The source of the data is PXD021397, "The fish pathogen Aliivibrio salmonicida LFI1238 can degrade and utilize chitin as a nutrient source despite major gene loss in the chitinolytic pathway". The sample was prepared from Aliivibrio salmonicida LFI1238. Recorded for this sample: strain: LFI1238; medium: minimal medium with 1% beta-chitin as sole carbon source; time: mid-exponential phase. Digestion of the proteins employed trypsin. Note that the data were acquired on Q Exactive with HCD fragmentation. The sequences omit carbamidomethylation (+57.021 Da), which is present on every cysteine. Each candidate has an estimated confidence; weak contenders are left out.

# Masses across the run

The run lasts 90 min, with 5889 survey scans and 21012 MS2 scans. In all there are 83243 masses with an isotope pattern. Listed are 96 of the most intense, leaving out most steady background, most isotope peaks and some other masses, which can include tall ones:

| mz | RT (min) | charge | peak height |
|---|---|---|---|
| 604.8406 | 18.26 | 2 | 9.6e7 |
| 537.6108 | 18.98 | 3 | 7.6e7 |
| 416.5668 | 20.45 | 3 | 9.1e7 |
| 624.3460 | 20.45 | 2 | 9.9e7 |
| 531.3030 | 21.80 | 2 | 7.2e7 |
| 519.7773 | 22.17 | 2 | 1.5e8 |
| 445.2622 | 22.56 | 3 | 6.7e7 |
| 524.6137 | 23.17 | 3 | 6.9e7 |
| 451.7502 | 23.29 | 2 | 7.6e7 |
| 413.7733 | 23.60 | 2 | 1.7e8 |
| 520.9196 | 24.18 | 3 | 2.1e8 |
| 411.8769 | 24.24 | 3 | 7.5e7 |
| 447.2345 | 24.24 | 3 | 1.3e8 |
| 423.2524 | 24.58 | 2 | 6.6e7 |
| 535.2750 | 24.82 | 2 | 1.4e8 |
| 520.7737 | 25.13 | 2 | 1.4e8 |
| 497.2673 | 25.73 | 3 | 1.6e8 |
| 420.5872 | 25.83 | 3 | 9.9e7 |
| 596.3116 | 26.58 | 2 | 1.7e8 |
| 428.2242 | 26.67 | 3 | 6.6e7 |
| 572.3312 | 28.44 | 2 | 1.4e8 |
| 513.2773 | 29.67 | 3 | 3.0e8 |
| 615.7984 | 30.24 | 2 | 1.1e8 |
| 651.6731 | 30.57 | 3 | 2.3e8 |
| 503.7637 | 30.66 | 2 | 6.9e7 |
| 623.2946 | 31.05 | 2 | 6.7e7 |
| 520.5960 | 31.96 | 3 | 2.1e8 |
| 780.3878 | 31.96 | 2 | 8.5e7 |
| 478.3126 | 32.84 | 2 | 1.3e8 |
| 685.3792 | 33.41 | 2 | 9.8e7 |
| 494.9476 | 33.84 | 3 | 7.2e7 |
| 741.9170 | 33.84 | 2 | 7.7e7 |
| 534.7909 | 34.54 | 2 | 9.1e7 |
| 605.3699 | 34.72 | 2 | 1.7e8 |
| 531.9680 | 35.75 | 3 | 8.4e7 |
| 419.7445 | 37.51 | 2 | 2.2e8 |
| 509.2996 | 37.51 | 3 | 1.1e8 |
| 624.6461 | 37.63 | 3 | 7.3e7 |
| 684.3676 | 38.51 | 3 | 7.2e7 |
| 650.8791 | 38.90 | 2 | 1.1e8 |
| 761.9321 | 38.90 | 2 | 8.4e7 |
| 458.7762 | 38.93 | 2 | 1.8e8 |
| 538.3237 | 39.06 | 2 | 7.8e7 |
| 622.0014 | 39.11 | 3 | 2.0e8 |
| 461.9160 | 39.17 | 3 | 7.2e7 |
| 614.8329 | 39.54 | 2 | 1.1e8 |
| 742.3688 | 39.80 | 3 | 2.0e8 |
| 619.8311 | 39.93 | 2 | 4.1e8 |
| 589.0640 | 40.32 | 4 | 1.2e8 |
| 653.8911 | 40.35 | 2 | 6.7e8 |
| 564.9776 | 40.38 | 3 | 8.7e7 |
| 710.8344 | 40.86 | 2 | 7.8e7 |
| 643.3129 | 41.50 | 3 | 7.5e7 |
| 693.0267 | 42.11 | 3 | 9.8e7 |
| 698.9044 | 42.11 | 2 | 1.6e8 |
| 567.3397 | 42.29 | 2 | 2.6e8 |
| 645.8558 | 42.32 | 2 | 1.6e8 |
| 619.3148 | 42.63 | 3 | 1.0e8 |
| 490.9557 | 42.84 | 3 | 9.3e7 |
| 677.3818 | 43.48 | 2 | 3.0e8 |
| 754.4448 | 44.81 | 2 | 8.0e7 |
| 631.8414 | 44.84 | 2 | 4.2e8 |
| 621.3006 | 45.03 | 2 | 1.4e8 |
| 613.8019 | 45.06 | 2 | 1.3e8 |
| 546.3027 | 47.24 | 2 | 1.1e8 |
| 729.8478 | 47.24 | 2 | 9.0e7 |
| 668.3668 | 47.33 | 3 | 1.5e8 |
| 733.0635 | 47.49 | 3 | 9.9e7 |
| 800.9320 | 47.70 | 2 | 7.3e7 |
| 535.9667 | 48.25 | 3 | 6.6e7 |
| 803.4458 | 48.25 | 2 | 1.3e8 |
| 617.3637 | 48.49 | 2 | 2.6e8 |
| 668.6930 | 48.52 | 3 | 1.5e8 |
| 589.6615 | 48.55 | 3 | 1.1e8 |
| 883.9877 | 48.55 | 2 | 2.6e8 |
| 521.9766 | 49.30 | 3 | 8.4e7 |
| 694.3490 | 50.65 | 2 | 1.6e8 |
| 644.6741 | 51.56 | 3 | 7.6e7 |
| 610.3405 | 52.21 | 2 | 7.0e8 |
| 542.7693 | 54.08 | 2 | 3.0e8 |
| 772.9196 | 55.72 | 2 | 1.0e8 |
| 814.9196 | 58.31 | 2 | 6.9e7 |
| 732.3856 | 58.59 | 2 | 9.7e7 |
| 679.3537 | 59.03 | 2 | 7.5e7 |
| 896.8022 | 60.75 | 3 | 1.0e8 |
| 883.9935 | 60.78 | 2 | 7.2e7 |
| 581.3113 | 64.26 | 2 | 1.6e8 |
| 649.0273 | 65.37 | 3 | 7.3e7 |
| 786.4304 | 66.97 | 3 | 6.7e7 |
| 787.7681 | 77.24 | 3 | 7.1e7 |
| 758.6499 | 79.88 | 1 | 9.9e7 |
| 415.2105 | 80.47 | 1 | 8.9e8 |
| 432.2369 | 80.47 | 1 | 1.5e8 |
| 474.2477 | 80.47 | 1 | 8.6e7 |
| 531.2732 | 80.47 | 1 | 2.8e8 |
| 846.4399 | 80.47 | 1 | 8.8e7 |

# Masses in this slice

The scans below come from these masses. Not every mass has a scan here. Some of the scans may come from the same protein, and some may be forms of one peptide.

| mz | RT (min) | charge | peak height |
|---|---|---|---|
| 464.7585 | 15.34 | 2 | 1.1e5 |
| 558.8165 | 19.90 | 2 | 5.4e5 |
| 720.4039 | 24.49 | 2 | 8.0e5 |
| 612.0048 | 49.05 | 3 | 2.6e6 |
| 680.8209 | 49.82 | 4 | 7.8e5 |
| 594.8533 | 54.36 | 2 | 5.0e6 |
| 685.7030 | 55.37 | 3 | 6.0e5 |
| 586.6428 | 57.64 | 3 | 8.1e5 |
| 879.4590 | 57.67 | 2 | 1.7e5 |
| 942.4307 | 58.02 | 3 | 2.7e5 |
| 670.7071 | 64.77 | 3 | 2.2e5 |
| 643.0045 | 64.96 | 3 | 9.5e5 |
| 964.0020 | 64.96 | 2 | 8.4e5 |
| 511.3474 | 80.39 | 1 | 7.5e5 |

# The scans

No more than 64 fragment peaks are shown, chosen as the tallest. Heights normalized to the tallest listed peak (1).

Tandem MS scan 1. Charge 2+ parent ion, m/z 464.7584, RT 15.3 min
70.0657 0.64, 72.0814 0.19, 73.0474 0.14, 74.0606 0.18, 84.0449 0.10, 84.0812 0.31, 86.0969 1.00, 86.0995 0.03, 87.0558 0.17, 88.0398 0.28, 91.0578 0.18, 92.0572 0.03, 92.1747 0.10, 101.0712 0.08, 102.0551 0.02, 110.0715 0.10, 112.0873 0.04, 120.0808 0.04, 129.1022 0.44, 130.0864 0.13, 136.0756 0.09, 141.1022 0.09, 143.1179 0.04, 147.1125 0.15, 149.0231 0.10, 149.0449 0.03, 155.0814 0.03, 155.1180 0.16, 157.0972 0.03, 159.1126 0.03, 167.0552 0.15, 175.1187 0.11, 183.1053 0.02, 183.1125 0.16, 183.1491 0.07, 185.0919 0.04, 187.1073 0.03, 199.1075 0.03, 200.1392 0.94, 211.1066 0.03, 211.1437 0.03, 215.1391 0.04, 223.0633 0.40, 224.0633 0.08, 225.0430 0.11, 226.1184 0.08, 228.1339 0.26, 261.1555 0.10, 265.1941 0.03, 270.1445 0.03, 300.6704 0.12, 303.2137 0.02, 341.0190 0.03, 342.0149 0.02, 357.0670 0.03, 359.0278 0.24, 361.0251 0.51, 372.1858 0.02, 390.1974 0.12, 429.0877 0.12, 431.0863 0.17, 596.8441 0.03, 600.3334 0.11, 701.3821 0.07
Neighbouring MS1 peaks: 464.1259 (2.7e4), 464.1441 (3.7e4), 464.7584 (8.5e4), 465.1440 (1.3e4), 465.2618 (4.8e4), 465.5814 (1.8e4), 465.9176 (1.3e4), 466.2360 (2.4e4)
Annotated peaks:
70.0657 → imm P
74.0606 → imm T
84.0449 → imm E-H2O
84.0812 → imm K-NH3
86.0969 → imm L/I
87.0558 → a1+
102.0551 → imm E
129.1022 → y1-H2O+
130.0864 → y1-NH3+
147.1125 → y1+
183.1491 → internal-PI-CO
199.1075 → internal-TP
200.1392 → a2+
211.1066 → b2-NH3+
211.1437 → internal-PI
215.1391 → internal-IT
228.1339 → b2+
261.1555 → y2+
300.6704 → y5++
372.1858 → y3-H2O+
390.1974 → y3+
600.3334 → y5+
701.3821 → y6+
Peptide matches: {"NITPIENK": "firm, 99%"}
From: Lipoprotein (VSAL_I2351, B6EJQ4)

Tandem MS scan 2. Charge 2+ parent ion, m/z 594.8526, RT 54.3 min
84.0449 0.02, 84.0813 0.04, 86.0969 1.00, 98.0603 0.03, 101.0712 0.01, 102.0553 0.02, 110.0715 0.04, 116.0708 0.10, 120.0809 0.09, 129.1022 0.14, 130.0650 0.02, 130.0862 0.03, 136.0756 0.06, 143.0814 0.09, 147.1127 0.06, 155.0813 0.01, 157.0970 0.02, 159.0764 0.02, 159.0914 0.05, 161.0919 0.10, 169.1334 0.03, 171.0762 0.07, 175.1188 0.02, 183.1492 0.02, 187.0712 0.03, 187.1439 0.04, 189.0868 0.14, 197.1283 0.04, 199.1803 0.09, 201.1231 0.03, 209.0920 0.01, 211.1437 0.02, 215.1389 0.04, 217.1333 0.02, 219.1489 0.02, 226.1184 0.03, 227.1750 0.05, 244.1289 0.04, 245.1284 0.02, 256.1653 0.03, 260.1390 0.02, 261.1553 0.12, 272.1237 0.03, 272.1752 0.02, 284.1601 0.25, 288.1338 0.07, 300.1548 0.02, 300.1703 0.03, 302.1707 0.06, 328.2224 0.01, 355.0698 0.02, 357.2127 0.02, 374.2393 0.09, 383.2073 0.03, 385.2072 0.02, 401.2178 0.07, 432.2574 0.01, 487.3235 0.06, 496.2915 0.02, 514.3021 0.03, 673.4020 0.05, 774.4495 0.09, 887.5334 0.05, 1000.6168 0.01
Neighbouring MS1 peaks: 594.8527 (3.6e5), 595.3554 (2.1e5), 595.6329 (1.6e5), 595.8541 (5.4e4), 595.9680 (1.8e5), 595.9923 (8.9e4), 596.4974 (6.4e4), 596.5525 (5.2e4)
Annotated peaks:
84.0813 → imm K-NH3
86.0969 → imm L/I
129.1022 → y1-H2O+
130.0862 → y1-NH3+
147.1127 → y1+
159.0914 → imm W
161.0919 → a2+
171.0762 → b2-H2O+
187.1439 → internal-TI-CO
189.0868 → b2+
197.1283 → internal-TI-H2O
199.1803 → internal-IL-CO
215.1389 → internal-TI
227.1750 → internal-IL
244.1289 → y2-NH3+
260.1390 → internal-TW-CO
261.1553 → y2+
272.1752 → internal-WL-CO
284.1601 → b3-H2O+
288.1338 → internal-TW
300.1703 → internal-WL
302.1707 → b3+
328.2224 → internal-TIL
357.2127 → y3-NH3+
374.2393 → y3+
383.2073 → internal-LTW-H2O
401.2178 → internal-LTW
487.3235 → y4+
514.3021 → internal-ILTW
673.4020 → y5+
774.4495 → y6+
887.5334 → y7+
1000.6168 → y8+
Peptide matches: {"STILTWLLNK": "firm, 99%"}
From: Lipoprotein (VSAL_I2351, B6EJQ4)

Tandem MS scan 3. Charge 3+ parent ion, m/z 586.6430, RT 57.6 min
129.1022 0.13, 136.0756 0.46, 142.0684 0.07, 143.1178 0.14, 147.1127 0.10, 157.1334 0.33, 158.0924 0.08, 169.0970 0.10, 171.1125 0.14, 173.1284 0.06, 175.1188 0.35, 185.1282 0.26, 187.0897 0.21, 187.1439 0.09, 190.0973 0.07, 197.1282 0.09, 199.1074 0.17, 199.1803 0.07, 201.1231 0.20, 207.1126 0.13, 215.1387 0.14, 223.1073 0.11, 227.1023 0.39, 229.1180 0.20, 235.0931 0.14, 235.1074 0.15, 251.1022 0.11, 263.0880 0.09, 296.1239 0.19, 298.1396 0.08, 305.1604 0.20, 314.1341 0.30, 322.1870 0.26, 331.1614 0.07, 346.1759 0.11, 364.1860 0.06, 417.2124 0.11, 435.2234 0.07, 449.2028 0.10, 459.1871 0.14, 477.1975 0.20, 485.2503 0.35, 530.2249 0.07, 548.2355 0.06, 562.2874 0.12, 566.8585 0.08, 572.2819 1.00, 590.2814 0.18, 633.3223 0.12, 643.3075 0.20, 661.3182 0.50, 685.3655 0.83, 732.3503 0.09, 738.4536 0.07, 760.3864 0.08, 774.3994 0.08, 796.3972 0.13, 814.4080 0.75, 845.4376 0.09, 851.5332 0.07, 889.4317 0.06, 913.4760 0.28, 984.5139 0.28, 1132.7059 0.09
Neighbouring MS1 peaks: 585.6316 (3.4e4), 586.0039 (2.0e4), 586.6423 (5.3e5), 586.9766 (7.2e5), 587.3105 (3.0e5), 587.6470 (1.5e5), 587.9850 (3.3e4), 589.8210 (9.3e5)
Annotated peaks:
136.0756 → imm Y
143.1178 → internal-AV-CO
157.1334 → a2+
158.0924 → y1-NH3+
169.0970 → internal-AP
171.1125 → internal-AV
173.1284 → internal-LS-CO
175.1188 → y1+
185.1282 → b2+
199.1074 → internal-PE-CO
201.1231 → internal-LS
223.1073 → internal-SY-CO
227.1023 → internal-PE
229.1180 → internal-VE
251.1022 → internal-SY
296.1239 → internal-PES-H2O
298.1396 → internal-APE
305.1604 → y2-NH3+
314.1341 → internal-PES
322.1870 → y2+
346.1759 → internal-SYI-H2O
364.1860 → internal-SYI
435.2234 → internal-SYIA
477.1975 → internal-PESY
485.2503 → y3+
572.2819 → y4+
590.2814 → internal-PESYI
633.3223 → a6+
643.3075 → b6-H2O+
661.3182 → b6+
685.3655 → y5+
774.3994 → b7+
796.3972 → y6-H2O+
814.4080 → y6+
845.4376 → b8+
913.4760 → y7+
984.5139 → y8+
Peptide matches: {"IAPESYIAVELSYFR": "firm, 99%"}
From: Lipoprotein (VSAL_I2351, B6EJQ4)

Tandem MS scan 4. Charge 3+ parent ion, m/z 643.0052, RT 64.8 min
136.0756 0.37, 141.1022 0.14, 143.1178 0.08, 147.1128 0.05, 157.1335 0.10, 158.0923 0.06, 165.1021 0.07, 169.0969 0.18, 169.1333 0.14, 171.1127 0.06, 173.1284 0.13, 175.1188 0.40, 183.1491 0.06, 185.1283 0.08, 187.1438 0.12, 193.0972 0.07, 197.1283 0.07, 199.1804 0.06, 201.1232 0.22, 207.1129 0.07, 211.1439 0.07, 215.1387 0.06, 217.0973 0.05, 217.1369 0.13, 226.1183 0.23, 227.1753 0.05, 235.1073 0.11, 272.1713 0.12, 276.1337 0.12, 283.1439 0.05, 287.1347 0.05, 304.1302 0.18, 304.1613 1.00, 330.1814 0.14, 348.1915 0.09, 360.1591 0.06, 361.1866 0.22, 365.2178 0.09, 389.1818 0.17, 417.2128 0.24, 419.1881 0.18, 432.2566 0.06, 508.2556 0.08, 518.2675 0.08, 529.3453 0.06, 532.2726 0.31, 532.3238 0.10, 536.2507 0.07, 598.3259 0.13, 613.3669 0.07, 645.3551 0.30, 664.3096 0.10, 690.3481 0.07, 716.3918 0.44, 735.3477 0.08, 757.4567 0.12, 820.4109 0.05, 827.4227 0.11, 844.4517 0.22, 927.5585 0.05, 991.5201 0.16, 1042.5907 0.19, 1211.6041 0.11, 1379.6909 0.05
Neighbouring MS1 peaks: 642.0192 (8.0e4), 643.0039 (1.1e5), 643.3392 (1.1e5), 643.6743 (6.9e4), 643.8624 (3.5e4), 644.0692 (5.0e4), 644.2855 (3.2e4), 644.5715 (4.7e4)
Annotated peaks:
136.0756 → imm Y
141.1022 → internal-PA-CO
157.1335 → internal-AI-CO
158.0923 → y1-NH3+
169.0969 → internal-PA
173.1284 → a2+
175.1188 → y1+
183.1491 → internal-IP-CO
185.1283 → internal-AI
199.1804 → internal-IL-CO
201.1232 → b2+
207.1129 → internal-SF-CO
211.1439 → internal-IP
217.0973 → internal-SF-H2O
226.1183 → internal-PAG
227.1753 → internal-IL
235.1073 → internal-SF
276.1337 → internal-FQ
287.1347 → y2-NH3+
304.1613 → y2+
330.1814 → b3-H2O+
348.1915 → b3+
389.1818 → internal-PAGY
417.2128 → b4-H2O+
419.1881 → y3+
532.2726 → y4+
536.2507 → internal-PAGYF
645.3551 → b6+
664.3096 → internal-PAGYFQ
690.3481 → y12++
716.3918 → b7+
827.4227 → y7-NH3+
844.4517 → y7+
991.5201 → y8+
1211.6041 → b11+
1379.6909 → y12+
Peptide matches: {"LSFSIPAGYFQAILDER": "firm, 99%"}
From: Lipoprotein (VSAL_I2351, B6EJQ4)

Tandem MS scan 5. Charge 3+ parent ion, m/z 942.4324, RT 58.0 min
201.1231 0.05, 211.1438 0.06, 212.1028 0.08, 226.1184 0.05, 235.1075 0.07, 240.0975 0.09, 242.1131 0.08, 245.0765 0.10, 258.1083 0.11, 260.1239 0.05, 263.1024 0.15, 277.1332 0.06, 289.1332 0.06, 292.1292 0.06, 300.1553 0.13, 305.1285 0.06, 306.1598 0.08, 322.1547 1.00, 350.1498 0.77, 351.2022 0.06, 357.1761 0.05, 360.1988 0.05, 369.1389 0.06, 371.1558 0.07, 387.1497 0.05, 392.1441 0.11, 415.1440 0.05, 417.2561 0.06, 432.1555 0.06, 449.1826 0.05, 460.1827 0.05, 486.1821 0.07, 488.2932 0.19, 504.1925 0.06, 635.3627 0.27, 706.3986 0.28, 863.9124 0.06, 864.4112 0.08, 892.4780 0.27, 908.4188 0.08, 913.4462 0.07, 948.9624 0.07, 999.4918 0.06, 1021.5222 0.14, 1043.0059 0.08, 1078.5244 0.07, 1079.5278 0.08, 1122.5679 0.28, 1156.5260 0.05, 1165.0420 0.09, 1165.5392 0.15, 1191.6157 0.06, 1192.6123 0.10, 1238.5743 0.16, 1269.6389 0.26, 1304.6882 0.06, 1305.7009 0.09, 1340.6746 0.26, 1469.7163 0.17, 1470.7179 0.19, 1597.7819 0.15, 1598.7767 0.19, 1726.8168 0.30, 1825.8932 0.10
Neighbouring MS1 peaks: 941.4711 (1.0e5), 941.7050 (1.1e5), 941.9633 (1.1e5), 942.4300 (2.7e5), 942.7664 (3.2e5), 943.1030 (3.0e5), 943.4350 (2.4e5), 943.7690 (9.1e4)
Annotated peaks:
235.1075 → internal-FD-CO
240.0975 → internal-EQ-H2O
242.1131 → internal-STA-H2O
245.0765 → internal-DE
258.1083 → internal-EQ
260.1239 → internal-STA
263.1024 → internal-FD
300.1553 → internal-AVE
322.1547 → a2+
350.1498 → b2+
357.1761 → internal-VEQ
369.1389 → internal-EQE-H2O
387.1497 → internal-EQE
392.1441 → internal-FDE
417.2561 → y3+
449.1826 → internal-WFD
488.2932 → y4+
635.3627 → y5+
706.3986 → y6+
863.9124 → y14++
864.4112 → y14++ iso1
892.4780 → y7+
913.4462 → y15++
948.9624 → y16++
999.4918 → y17++
1021.5222 → y8+
1043.0059 → y18++
1122.5679 → y9+
1156.5260 → y20-NH3++
1165.0420 → y20++
1165.5392 → y20++ iso1
1238.5743 → y21++
1269.6389 → y10+
1340.6746 → y11+
1469.7163 → y12+
1470.7179 → y12+ iso1
1597.7819 → y13+
1598.7767 → y13+ iso1
1726.8168 → y14+
1825.8932 → y15+
Peptide matches: {"YWFDESTAVEQEAFTEWAFANRK": "firm, 99%"}
From: Lipoprotein (VSAL_I2351, B6EJQ4)

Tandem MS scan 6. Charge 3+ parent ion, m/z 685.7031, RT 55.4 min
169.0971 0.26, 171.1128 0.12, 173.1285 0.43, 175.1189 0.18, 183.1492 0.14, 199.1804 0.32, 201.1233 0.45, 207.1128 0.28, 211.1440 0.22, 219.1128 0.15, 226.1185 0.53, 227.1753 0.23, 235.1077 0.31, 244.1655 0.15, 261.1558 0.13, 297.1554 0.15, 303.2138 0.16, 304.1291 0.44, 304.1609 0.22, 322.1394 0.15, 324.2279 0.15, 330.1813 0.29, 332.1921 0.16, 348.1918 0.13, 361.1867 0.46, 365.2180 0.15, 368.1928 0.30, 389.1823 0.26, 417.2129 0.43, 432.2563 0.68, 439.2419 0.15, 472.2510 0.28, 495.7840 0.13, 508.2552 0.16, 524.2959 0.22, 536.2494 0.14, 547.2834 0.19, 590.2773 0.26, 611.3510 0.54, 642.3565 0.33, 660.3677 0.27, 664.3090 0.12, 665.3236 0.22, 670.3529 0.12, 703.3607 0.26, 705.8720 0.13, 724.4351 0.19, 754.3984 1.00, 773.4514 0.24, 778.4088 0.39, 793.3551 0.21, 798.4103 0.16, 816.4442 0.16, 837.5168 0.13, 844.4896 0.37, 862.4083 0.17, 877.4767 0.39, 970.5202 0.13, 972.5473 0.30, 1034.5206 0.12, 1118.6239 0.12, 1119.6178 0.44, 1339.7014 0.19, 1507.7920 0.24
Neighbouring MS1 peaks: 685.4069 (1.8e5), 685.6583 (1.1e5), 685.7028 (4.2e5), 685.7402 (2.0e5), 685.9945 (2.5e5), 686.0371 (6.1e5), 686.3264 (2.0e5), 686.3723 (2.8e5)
Compared with scan 4, this peptide measures about 128.09 Da heavier. The peaks in common include scan 4's b2+ and b3+. Moved by the same mass: that scan's y1+ to 303.2138 (y2+ here), y2+ to 432.2563 (y3+ here), y3+ to 547.2834 (y4+ here), y4+ to 660.3677 (y5+ here), y7+ to 972.5473 (y8+ here).
Annotated peaks:
173.1285 → a2+
201.1233 → b2+
226.1185 → internal-PAG
303.2138 → y2+
304.1291 → internal-SFS-H2O
322.1394 → internal-SFS
330.1813 → b3-H2O+
348.1918 → b3+
389.1823 → internal-PAGY
417.2129 → b4-H2O+
432.2563 → y3+
536.2494 → internal-PAGYF
547.2834 → y4+
642.3565 → y5-H2O+
660.3677 → y5+
664.3090 → internal-PAGYFQ
670.3529 → y11++
705.8720 → y12++
754.3984 → y13++
773.4514 → y6+
844.4896 → y7+
972.5473 → y8+
1119.6178 → y9+
1339.7014 → y11+
1507.7920 → y13+
Peptide matches: {"LSFSIPAGYFQAILDERK": "firm, 99%"}
From: Lipoprotein (VSAL_I2351, B6EJQ4)
Likely also present: HVLEADLVIGAVLIPGAAAPK, 3+, precursor 685.41. Ions: y2+ 244.1655, y7+ 611.3510, b6+ 665.3236, y8+ 724.4351, b7+ 778.4088, y9+ 837.5168, b8+ 877.4767, b11+ 1118.6239

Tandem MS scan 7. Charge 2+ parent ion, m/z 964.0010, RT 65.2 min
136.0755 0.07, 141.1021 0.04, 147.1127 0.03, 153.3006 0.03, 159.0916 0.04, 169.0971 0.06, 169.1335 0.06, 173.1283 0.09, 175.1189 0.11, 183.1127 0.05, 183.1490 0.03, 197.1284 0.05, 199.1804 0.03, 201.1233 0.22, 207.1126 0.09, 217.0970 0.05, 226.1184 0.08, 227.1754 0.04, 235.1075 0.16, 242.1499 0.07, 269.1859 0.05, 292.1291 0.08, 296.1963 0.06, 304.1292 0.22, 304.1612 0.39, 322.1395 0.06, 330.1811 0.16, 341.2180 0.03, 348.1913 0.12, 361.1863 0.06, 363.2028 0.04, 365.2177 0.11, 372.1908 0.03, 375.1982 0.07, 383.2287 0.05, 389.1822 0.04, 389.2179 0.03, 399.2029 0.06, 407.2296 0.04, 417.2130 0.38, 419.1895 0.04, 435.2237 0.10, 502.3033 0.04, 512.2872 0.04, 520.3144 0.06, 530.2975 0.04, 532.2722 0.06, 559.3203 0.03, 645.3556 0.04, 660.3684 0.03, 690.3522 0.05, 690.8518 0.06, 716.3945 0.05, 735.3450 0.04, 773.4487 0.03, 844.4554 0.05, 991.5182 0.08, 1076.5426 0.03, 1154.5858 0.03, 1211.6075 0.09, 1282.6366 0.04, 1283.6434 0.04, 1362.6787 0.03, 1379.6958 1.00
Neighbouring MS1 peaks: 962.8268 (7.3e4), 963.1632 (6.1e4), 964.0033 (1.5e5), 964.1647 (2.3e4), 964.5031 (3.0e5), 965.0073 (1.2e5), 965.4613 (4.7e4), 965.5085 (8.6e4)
Same neutral mass as scan 4, at another charge and at about the same time. Shared peaks include that scan's y1+, y2+, y3+, y4+, y7+, y8+, y12+ and y12++.
Annotated peaks:
136.0755 → imm Y
141.1021 → internal-PA-CO
169.0971 → internal-PA
173.1283 → a2+
175.1189 → y1+
183.1127 → b2-H2O+
199.1804 → internal-IL-CO
201.1233 → b2+
207.1126 → internal-SF-CO
217.0970 → internal-SF-H2O
226.1184 → internal-PAG
227.1754 → internal-IL
235.1075 → internal-SF
292.1291 → internal-AGY
304.1292 → internal-SFS-H2O
304.1612 → y2+
322.1395 → internal-SFS
330.1811 → b3-H2O+
348.1913 → b3+
389.1822 → internal-PAGY
407.2296 → a4+
417.2130 → b4-H2O+
419.1895 → y3+
435.2237 → b4+
530.2975 → b5-H2O+
532.2722 → y4+
645.3556 → b6+
690.3522 → y12++
690.8518 → y12++ iso1
716.3945 → b7+
844.4554 → y7+
991.5182 → y8+
1154.5858 → y9+
1211.6075 → b11+
1282.6366 → b12+
1283.6434 → b12+ iso1
1362.6787 → y12-NH3+
1379.6958 → y12+
Peptide matches: {"LSFSIPAGYFQAILDER": "firm, 99%"}
From: Lipoprotein (VSAL_I2351, B6EJQ4)

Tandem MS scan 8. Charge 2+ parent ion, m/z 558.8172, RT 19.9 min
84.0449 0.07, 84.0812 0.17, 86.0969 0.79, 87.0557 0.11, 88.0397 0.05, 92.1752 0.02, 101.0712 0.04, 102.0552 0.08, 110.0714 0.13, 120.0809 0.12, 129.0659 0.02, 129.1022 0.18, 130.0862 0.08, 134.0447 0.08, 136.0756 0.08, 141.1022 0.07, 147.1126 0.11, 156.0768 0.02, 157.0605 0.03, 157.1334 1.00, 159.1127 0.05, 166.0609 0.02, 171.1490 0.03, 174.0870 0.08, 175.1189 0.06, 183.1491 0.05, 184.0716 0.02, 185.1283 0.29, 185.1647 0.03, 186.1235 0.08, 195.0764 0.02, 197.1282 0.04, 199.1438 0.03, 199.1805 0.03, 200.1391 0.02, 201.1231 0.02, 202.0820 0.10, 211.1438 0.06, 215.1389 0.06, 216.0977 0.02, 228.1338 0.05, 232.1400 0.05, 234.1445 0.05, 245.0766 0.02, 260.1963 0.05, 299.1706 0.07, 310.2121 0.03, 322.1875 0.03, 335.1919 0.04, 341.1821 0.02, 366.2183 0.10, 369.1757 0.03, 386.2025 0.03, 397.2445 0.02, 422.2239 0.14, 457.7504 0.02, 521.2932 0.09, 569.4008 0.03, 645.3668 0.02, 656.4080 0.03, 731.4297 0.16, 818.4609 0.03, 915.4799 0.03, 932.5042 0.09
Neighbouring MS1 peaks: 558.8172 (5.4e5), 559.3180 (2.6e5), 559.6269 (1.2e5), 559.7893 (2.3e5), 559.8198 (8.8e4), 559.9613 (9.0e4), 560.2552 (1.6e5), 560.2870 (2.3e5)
Annotated peaks:
84.0812 → imm K-NH3
86.0969 → imm L/I
87.0557 → imm N
129.1022 → y1-H2O+
130.0862 → y1-NH3+
147.1126 → y1+
157.1334 → a2+
174.0870 → internal-NS-CO
183.1491 → internal-PL-CO
184.0716 → internal-NS-H2O
185.1283 → b2+
200.1391 → internal-IN-CO
202.0820 → internal-NS
211.1438 → internal-PL
228.1338 → internal-IN
234.1445 → y2+
299.1706 → b3+
310.2121 → internal-PLV
335.1919 → y3+
366.2183 → y7++
369.1757 → b4-NH3+
386.2025 → b4+
397.2445 → internal-SPLV
422.2239 → y4+
457.7504 → y9-H2O++
521.2932 → y5+
731.4297 → y7+
818.4609 → y8+
915.4799 → y9-NH3+
932.5042 → y9+
Peptide matches: {"AINSPLVSTSK": "firm, 99%"}
From: Lipoprotein (VSAL_I2351, B6EJQ4)

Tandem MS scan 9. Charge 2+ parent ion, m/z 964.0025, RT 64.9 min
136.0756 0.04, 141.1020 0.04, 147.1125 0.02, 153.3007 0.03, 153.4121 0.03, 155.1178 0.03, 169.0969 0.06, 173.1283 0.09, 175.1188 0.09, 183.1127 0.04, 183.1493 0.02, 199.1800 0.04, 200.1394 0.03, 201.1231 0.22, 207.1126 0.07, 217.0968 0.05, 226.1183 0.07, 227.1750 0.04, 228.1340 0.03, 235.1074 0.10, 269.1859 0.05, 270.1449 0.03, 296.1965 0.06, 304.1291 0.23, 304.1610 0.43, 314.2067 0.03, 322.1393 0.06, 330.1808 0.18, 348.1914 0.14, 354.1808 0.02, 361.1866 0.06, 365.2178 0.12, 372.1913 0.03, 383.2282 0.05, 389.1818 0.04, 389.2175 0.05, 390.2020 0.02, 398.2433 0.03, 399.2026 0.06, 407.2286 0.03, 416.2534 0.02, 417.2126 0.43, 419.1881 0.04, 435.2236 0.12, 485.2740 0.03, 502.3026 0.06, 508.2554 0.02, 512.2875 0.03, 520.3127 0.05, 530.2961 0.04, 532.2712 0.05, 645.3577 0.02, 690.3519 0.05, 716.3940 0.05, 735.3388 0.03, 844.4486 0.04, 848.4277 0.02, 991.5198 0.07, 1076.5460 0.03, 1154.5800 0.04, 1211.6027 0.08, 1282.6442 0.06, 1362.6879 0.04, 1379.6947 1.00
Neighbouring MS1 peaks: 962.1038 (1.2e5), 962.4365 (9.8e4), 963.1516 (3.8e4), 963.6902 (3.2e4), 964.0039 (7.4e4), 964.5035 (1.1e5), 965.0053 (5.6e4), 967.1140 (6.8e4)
Same precursor as scan 7 and at about the same time. Recurring here: that scan's y2+, y3+, y4+, y7+, y8+, y9+, y12+ and y12++.
Annotated peaks:
136.0756 → imm Y
141.1020 → internal-PA-CO
169.0969 → internal-PA
173.1283 → a2+
175.1188 → y1+
183.1127 → b2-H2O+
199.1800 → internal-IL-CO
201.1231 → b2+
207.1126 → internal-SF-CO
217.0968 → internal-SF-H2O
226.1183 → internal-PAG
227.1750 → internal-IL
235.1074 → internal-SF
304.1291 → internal-SFS-H2O
304.1610 → y2+
322.1393 → internal-SFS
330.1808 → b3-H2O+
348.1914 → b3+
389.1818 → internal-PAGY
407.2286 → a4+
417.2126 → b4-H2O+
419.1881 → y3+
435.2236 → b4+
530.2961 → b5-H2O+
532.2712 → y4+
645.3577 → b6+
690.3519 → y12++
716.3940 → b7+
844.4486 → y7+
991.5198 → y8+
1154.5800 → y9+
1211.6027 → b11+
1282.6442 → b12+
1379.6947 → y12+
Peptide matches: {"LSFSIPAGYFQAILDER": "firm, 99%"}
From: Lipoprotein (VSAL_I2351, B6EJQ4)

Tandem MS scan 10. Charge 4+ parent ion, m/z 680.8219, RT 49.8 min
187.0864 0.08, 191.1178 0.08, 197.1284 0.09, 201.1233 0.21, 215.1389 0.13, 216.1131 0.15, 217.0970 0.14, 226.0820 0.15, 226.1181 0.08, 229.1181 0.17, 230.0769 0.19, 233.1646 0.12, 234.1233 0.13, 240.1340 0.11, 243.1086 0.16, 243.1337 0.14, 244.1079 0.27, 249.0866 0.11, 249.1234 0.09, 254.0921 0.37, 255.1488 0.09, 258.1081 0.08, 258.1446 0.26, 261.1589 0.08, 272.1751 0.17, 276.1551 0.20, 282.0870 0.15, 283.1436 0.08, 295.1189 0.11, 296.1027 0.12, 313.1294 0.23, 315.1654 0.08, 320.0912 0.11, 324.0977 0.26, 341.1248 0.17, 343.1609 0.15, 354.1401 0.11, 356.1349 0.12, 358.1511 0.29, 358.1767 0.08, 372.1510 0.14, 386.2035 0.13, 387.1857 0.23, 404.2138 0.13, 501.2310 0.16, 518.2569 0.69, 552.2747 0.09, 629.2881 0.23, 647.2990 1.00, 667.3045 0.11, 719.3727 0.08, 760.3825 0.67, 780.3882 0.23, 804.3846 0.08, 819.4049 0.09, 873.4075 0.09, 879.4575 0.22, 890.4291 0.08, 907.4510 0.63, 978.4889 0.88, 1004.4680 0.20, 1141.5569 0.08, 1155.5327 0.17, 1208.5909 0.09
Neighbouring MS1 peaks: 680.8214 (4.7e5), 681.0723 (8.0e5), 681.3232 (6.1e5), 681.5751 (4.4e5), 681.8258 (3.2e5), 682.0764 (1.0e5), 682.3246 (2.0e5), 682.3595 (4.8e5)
Annotated peaks: nothing assigned
Peptide matches: unknown

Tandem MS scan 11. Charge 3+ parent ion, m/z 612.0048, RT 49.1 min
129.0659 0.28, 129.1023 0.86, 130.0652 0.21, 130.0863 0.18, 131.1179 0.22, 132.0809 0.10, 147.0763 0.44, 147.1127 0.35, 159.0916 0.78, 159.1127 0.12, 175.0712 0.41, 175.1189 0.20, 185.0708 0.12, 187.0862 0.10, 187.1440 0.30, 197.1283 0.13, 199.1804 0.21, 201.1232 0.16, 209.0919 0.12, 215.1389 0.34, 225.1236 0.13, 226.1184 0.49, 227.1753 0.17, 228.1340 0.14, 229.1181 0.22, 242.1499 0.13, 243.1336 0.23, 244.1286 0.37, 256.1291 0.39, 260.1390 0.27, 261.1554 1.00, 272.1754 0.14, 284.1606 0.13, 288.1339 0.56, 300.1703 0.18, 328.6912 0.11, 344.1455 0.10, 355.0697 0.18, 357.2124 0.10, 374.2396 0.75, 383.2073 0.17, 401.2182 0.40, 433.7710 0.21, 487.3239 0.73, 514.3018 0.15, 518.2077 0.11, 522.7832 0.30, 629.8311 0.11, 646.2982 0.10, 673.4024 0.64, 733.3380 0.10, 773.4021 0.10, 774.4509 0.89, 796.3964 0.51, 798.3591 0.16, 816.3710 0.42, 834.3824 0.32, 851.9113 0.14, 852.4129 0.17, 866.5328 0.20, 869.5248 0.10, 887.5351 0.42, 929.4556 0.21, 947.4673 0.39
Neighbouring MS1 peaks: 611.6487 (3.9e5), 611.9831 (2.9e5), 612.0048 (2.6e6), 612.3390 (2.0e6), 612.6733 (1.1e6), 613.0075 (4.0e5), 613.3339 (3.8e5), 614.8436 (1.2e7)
Against scan 2, the neutral mass is about 645.30 Da heavier. Shared peaks include scan 2's y1+, y2+, y3+, y4+, y5+, y6+ and y7+. Moved by the same mass: scan 2's b2+ to 834.3824 (b8+ here), b3+ to 947.4673 (b9+ here).
Annotated peaks:
129.1023 → y1-H2O+
130.0863 → y1-NH3+
147.0763 → a2+
147.1127 → y1+
159.0916 → imm W
175.0712 → b2+
187.1440 → internal-TI-CO
197.1283 → internal-TI-H2O
199.1804 → internal-IL-CO
201.1232 → internal-VE-CO
215.1389 → internal-TI
227.1753 → internal-IL
228.1340 → internal-LN
229.1181 → internal-VE
244.1286 → y2-NH3+
256.1291 → b3-H2O+
260.1390 → internal-TW-CO
261.1554 → y2+
272.1754 → internal-WL-CO
288.1339 → internal-TW
300.1703 → internal-WL
328.6912 → y5-NH3++
344.1455 → internal-VED
357.2124 → y3-NH3+
374.2396 → y3+
383.2073 → internal-LTW-H2O
401.2182 → internal-LTW
487.3239 → y4+
514.3018 → internal-ILTW
518.2077 → b5+
646.2982 → b6+
673.4024 → y5+
733.3380 → b7+
774.4509 → y6+
816.3710 → b8-H2O+
834.3824 → b8+
869.5248 → y7-H2O+
887.5351 → y7+
929.4556 → b9-H2O+
947.4673 → b9+
Peptide matches: {"SSVEDKSTILTWLLNK": "firm, 99%"}
From: Lipoprotein (VSAL_I2351, B6EJQ4)

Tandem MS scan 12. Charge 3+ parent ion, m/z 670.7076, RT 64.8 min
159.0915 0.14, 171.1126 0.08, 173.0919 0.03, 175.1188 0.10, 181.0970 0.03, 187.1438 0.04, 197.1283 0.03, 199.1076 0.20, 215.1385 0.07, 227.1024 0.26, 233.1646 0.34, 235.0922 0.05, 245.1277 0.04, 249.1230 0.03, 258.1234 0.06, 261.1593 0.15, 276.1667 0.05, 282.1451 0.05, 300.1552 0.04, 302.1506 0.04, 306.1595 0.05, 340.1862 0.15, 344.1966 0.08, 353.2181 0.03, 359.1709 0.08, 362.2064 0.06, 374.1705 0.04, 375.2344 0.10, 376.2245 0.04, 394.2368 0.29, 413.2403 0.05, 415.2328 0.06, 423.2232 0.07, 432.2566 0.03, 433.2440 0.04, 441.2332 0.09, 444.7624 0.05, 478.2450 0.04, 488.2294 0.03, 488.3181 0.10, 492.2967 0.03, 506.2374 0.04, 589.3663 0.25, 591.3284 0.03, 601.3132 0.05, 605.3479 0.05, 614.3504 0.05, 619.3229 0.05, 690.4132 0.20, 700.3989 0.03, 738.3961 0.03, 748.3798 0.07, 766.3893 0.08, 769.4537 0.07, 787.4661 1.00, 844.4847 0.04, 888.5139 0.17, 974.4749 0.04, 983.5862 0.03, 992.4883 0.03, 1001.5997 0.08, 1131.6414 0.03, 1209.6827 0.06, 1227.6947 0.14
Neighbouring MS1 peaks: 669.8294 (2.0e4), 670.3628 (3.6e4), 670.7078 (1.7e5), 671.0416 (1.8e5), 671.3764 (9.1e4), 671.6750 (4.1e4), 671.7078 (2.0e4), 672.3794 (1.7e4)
Annotated peaks: nothing assigned
Peptide matches: unassigned

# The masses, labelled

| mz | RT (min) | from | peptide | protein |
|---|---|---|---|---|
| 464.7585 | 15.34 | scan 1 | NITPIENK | Lipoprotein (B6EJQ4) |
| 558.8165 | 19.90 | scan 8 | AINSPLVSTSK | Lipoprotein (B6EJQ4) |
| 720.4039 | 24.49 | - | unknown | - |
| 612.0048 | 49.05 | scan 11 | SSVEDKSTILTWLLNK | Lipoprotein (B6EJQ4) |
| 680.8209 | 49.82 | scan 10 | unknown | - |
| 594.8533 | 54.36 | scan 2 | STILTWLLNK | Lipoprotein (B6EJQ4) |
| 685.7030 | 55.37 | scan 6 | LSFSIPAGYFQAILDERK | Lipoprotein (B6EJQ4) |
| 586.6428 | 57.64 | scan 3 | IAPESYIAVELSYFR | Lipoprotein (B6EJQ4) |
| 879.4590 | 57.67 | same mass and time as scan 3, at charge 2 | IAPESYIAVELSYFR | Lipoprotein (B6EJQ4) |
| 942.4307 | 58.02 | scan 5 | YWFDESTAVEQEAFTEWAFANRK | Lipoprotein (B6EJQ4) |
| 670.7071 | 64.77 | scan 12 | unknown | - |
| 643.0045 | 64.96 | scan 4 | LSFSIPAGYFQAILDER | Lipoprotein (B6EJQ4) |
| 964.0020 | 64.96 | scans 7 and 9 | LSFSIPAGYFQAILDER | Lipoprotein (B6EJQ4) |
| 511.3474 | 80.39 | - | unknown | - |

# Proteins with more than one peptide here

- Scans 1, 2, 3, 4, 5, 6, 7, 8, 9 and 11: 8 peptides of Lipoprotein (VSAL_I2351, B6EJQ4). These scans cover residues 45-52, 75-89, 156-173, 203-236 and 248-263 of its 263 residues.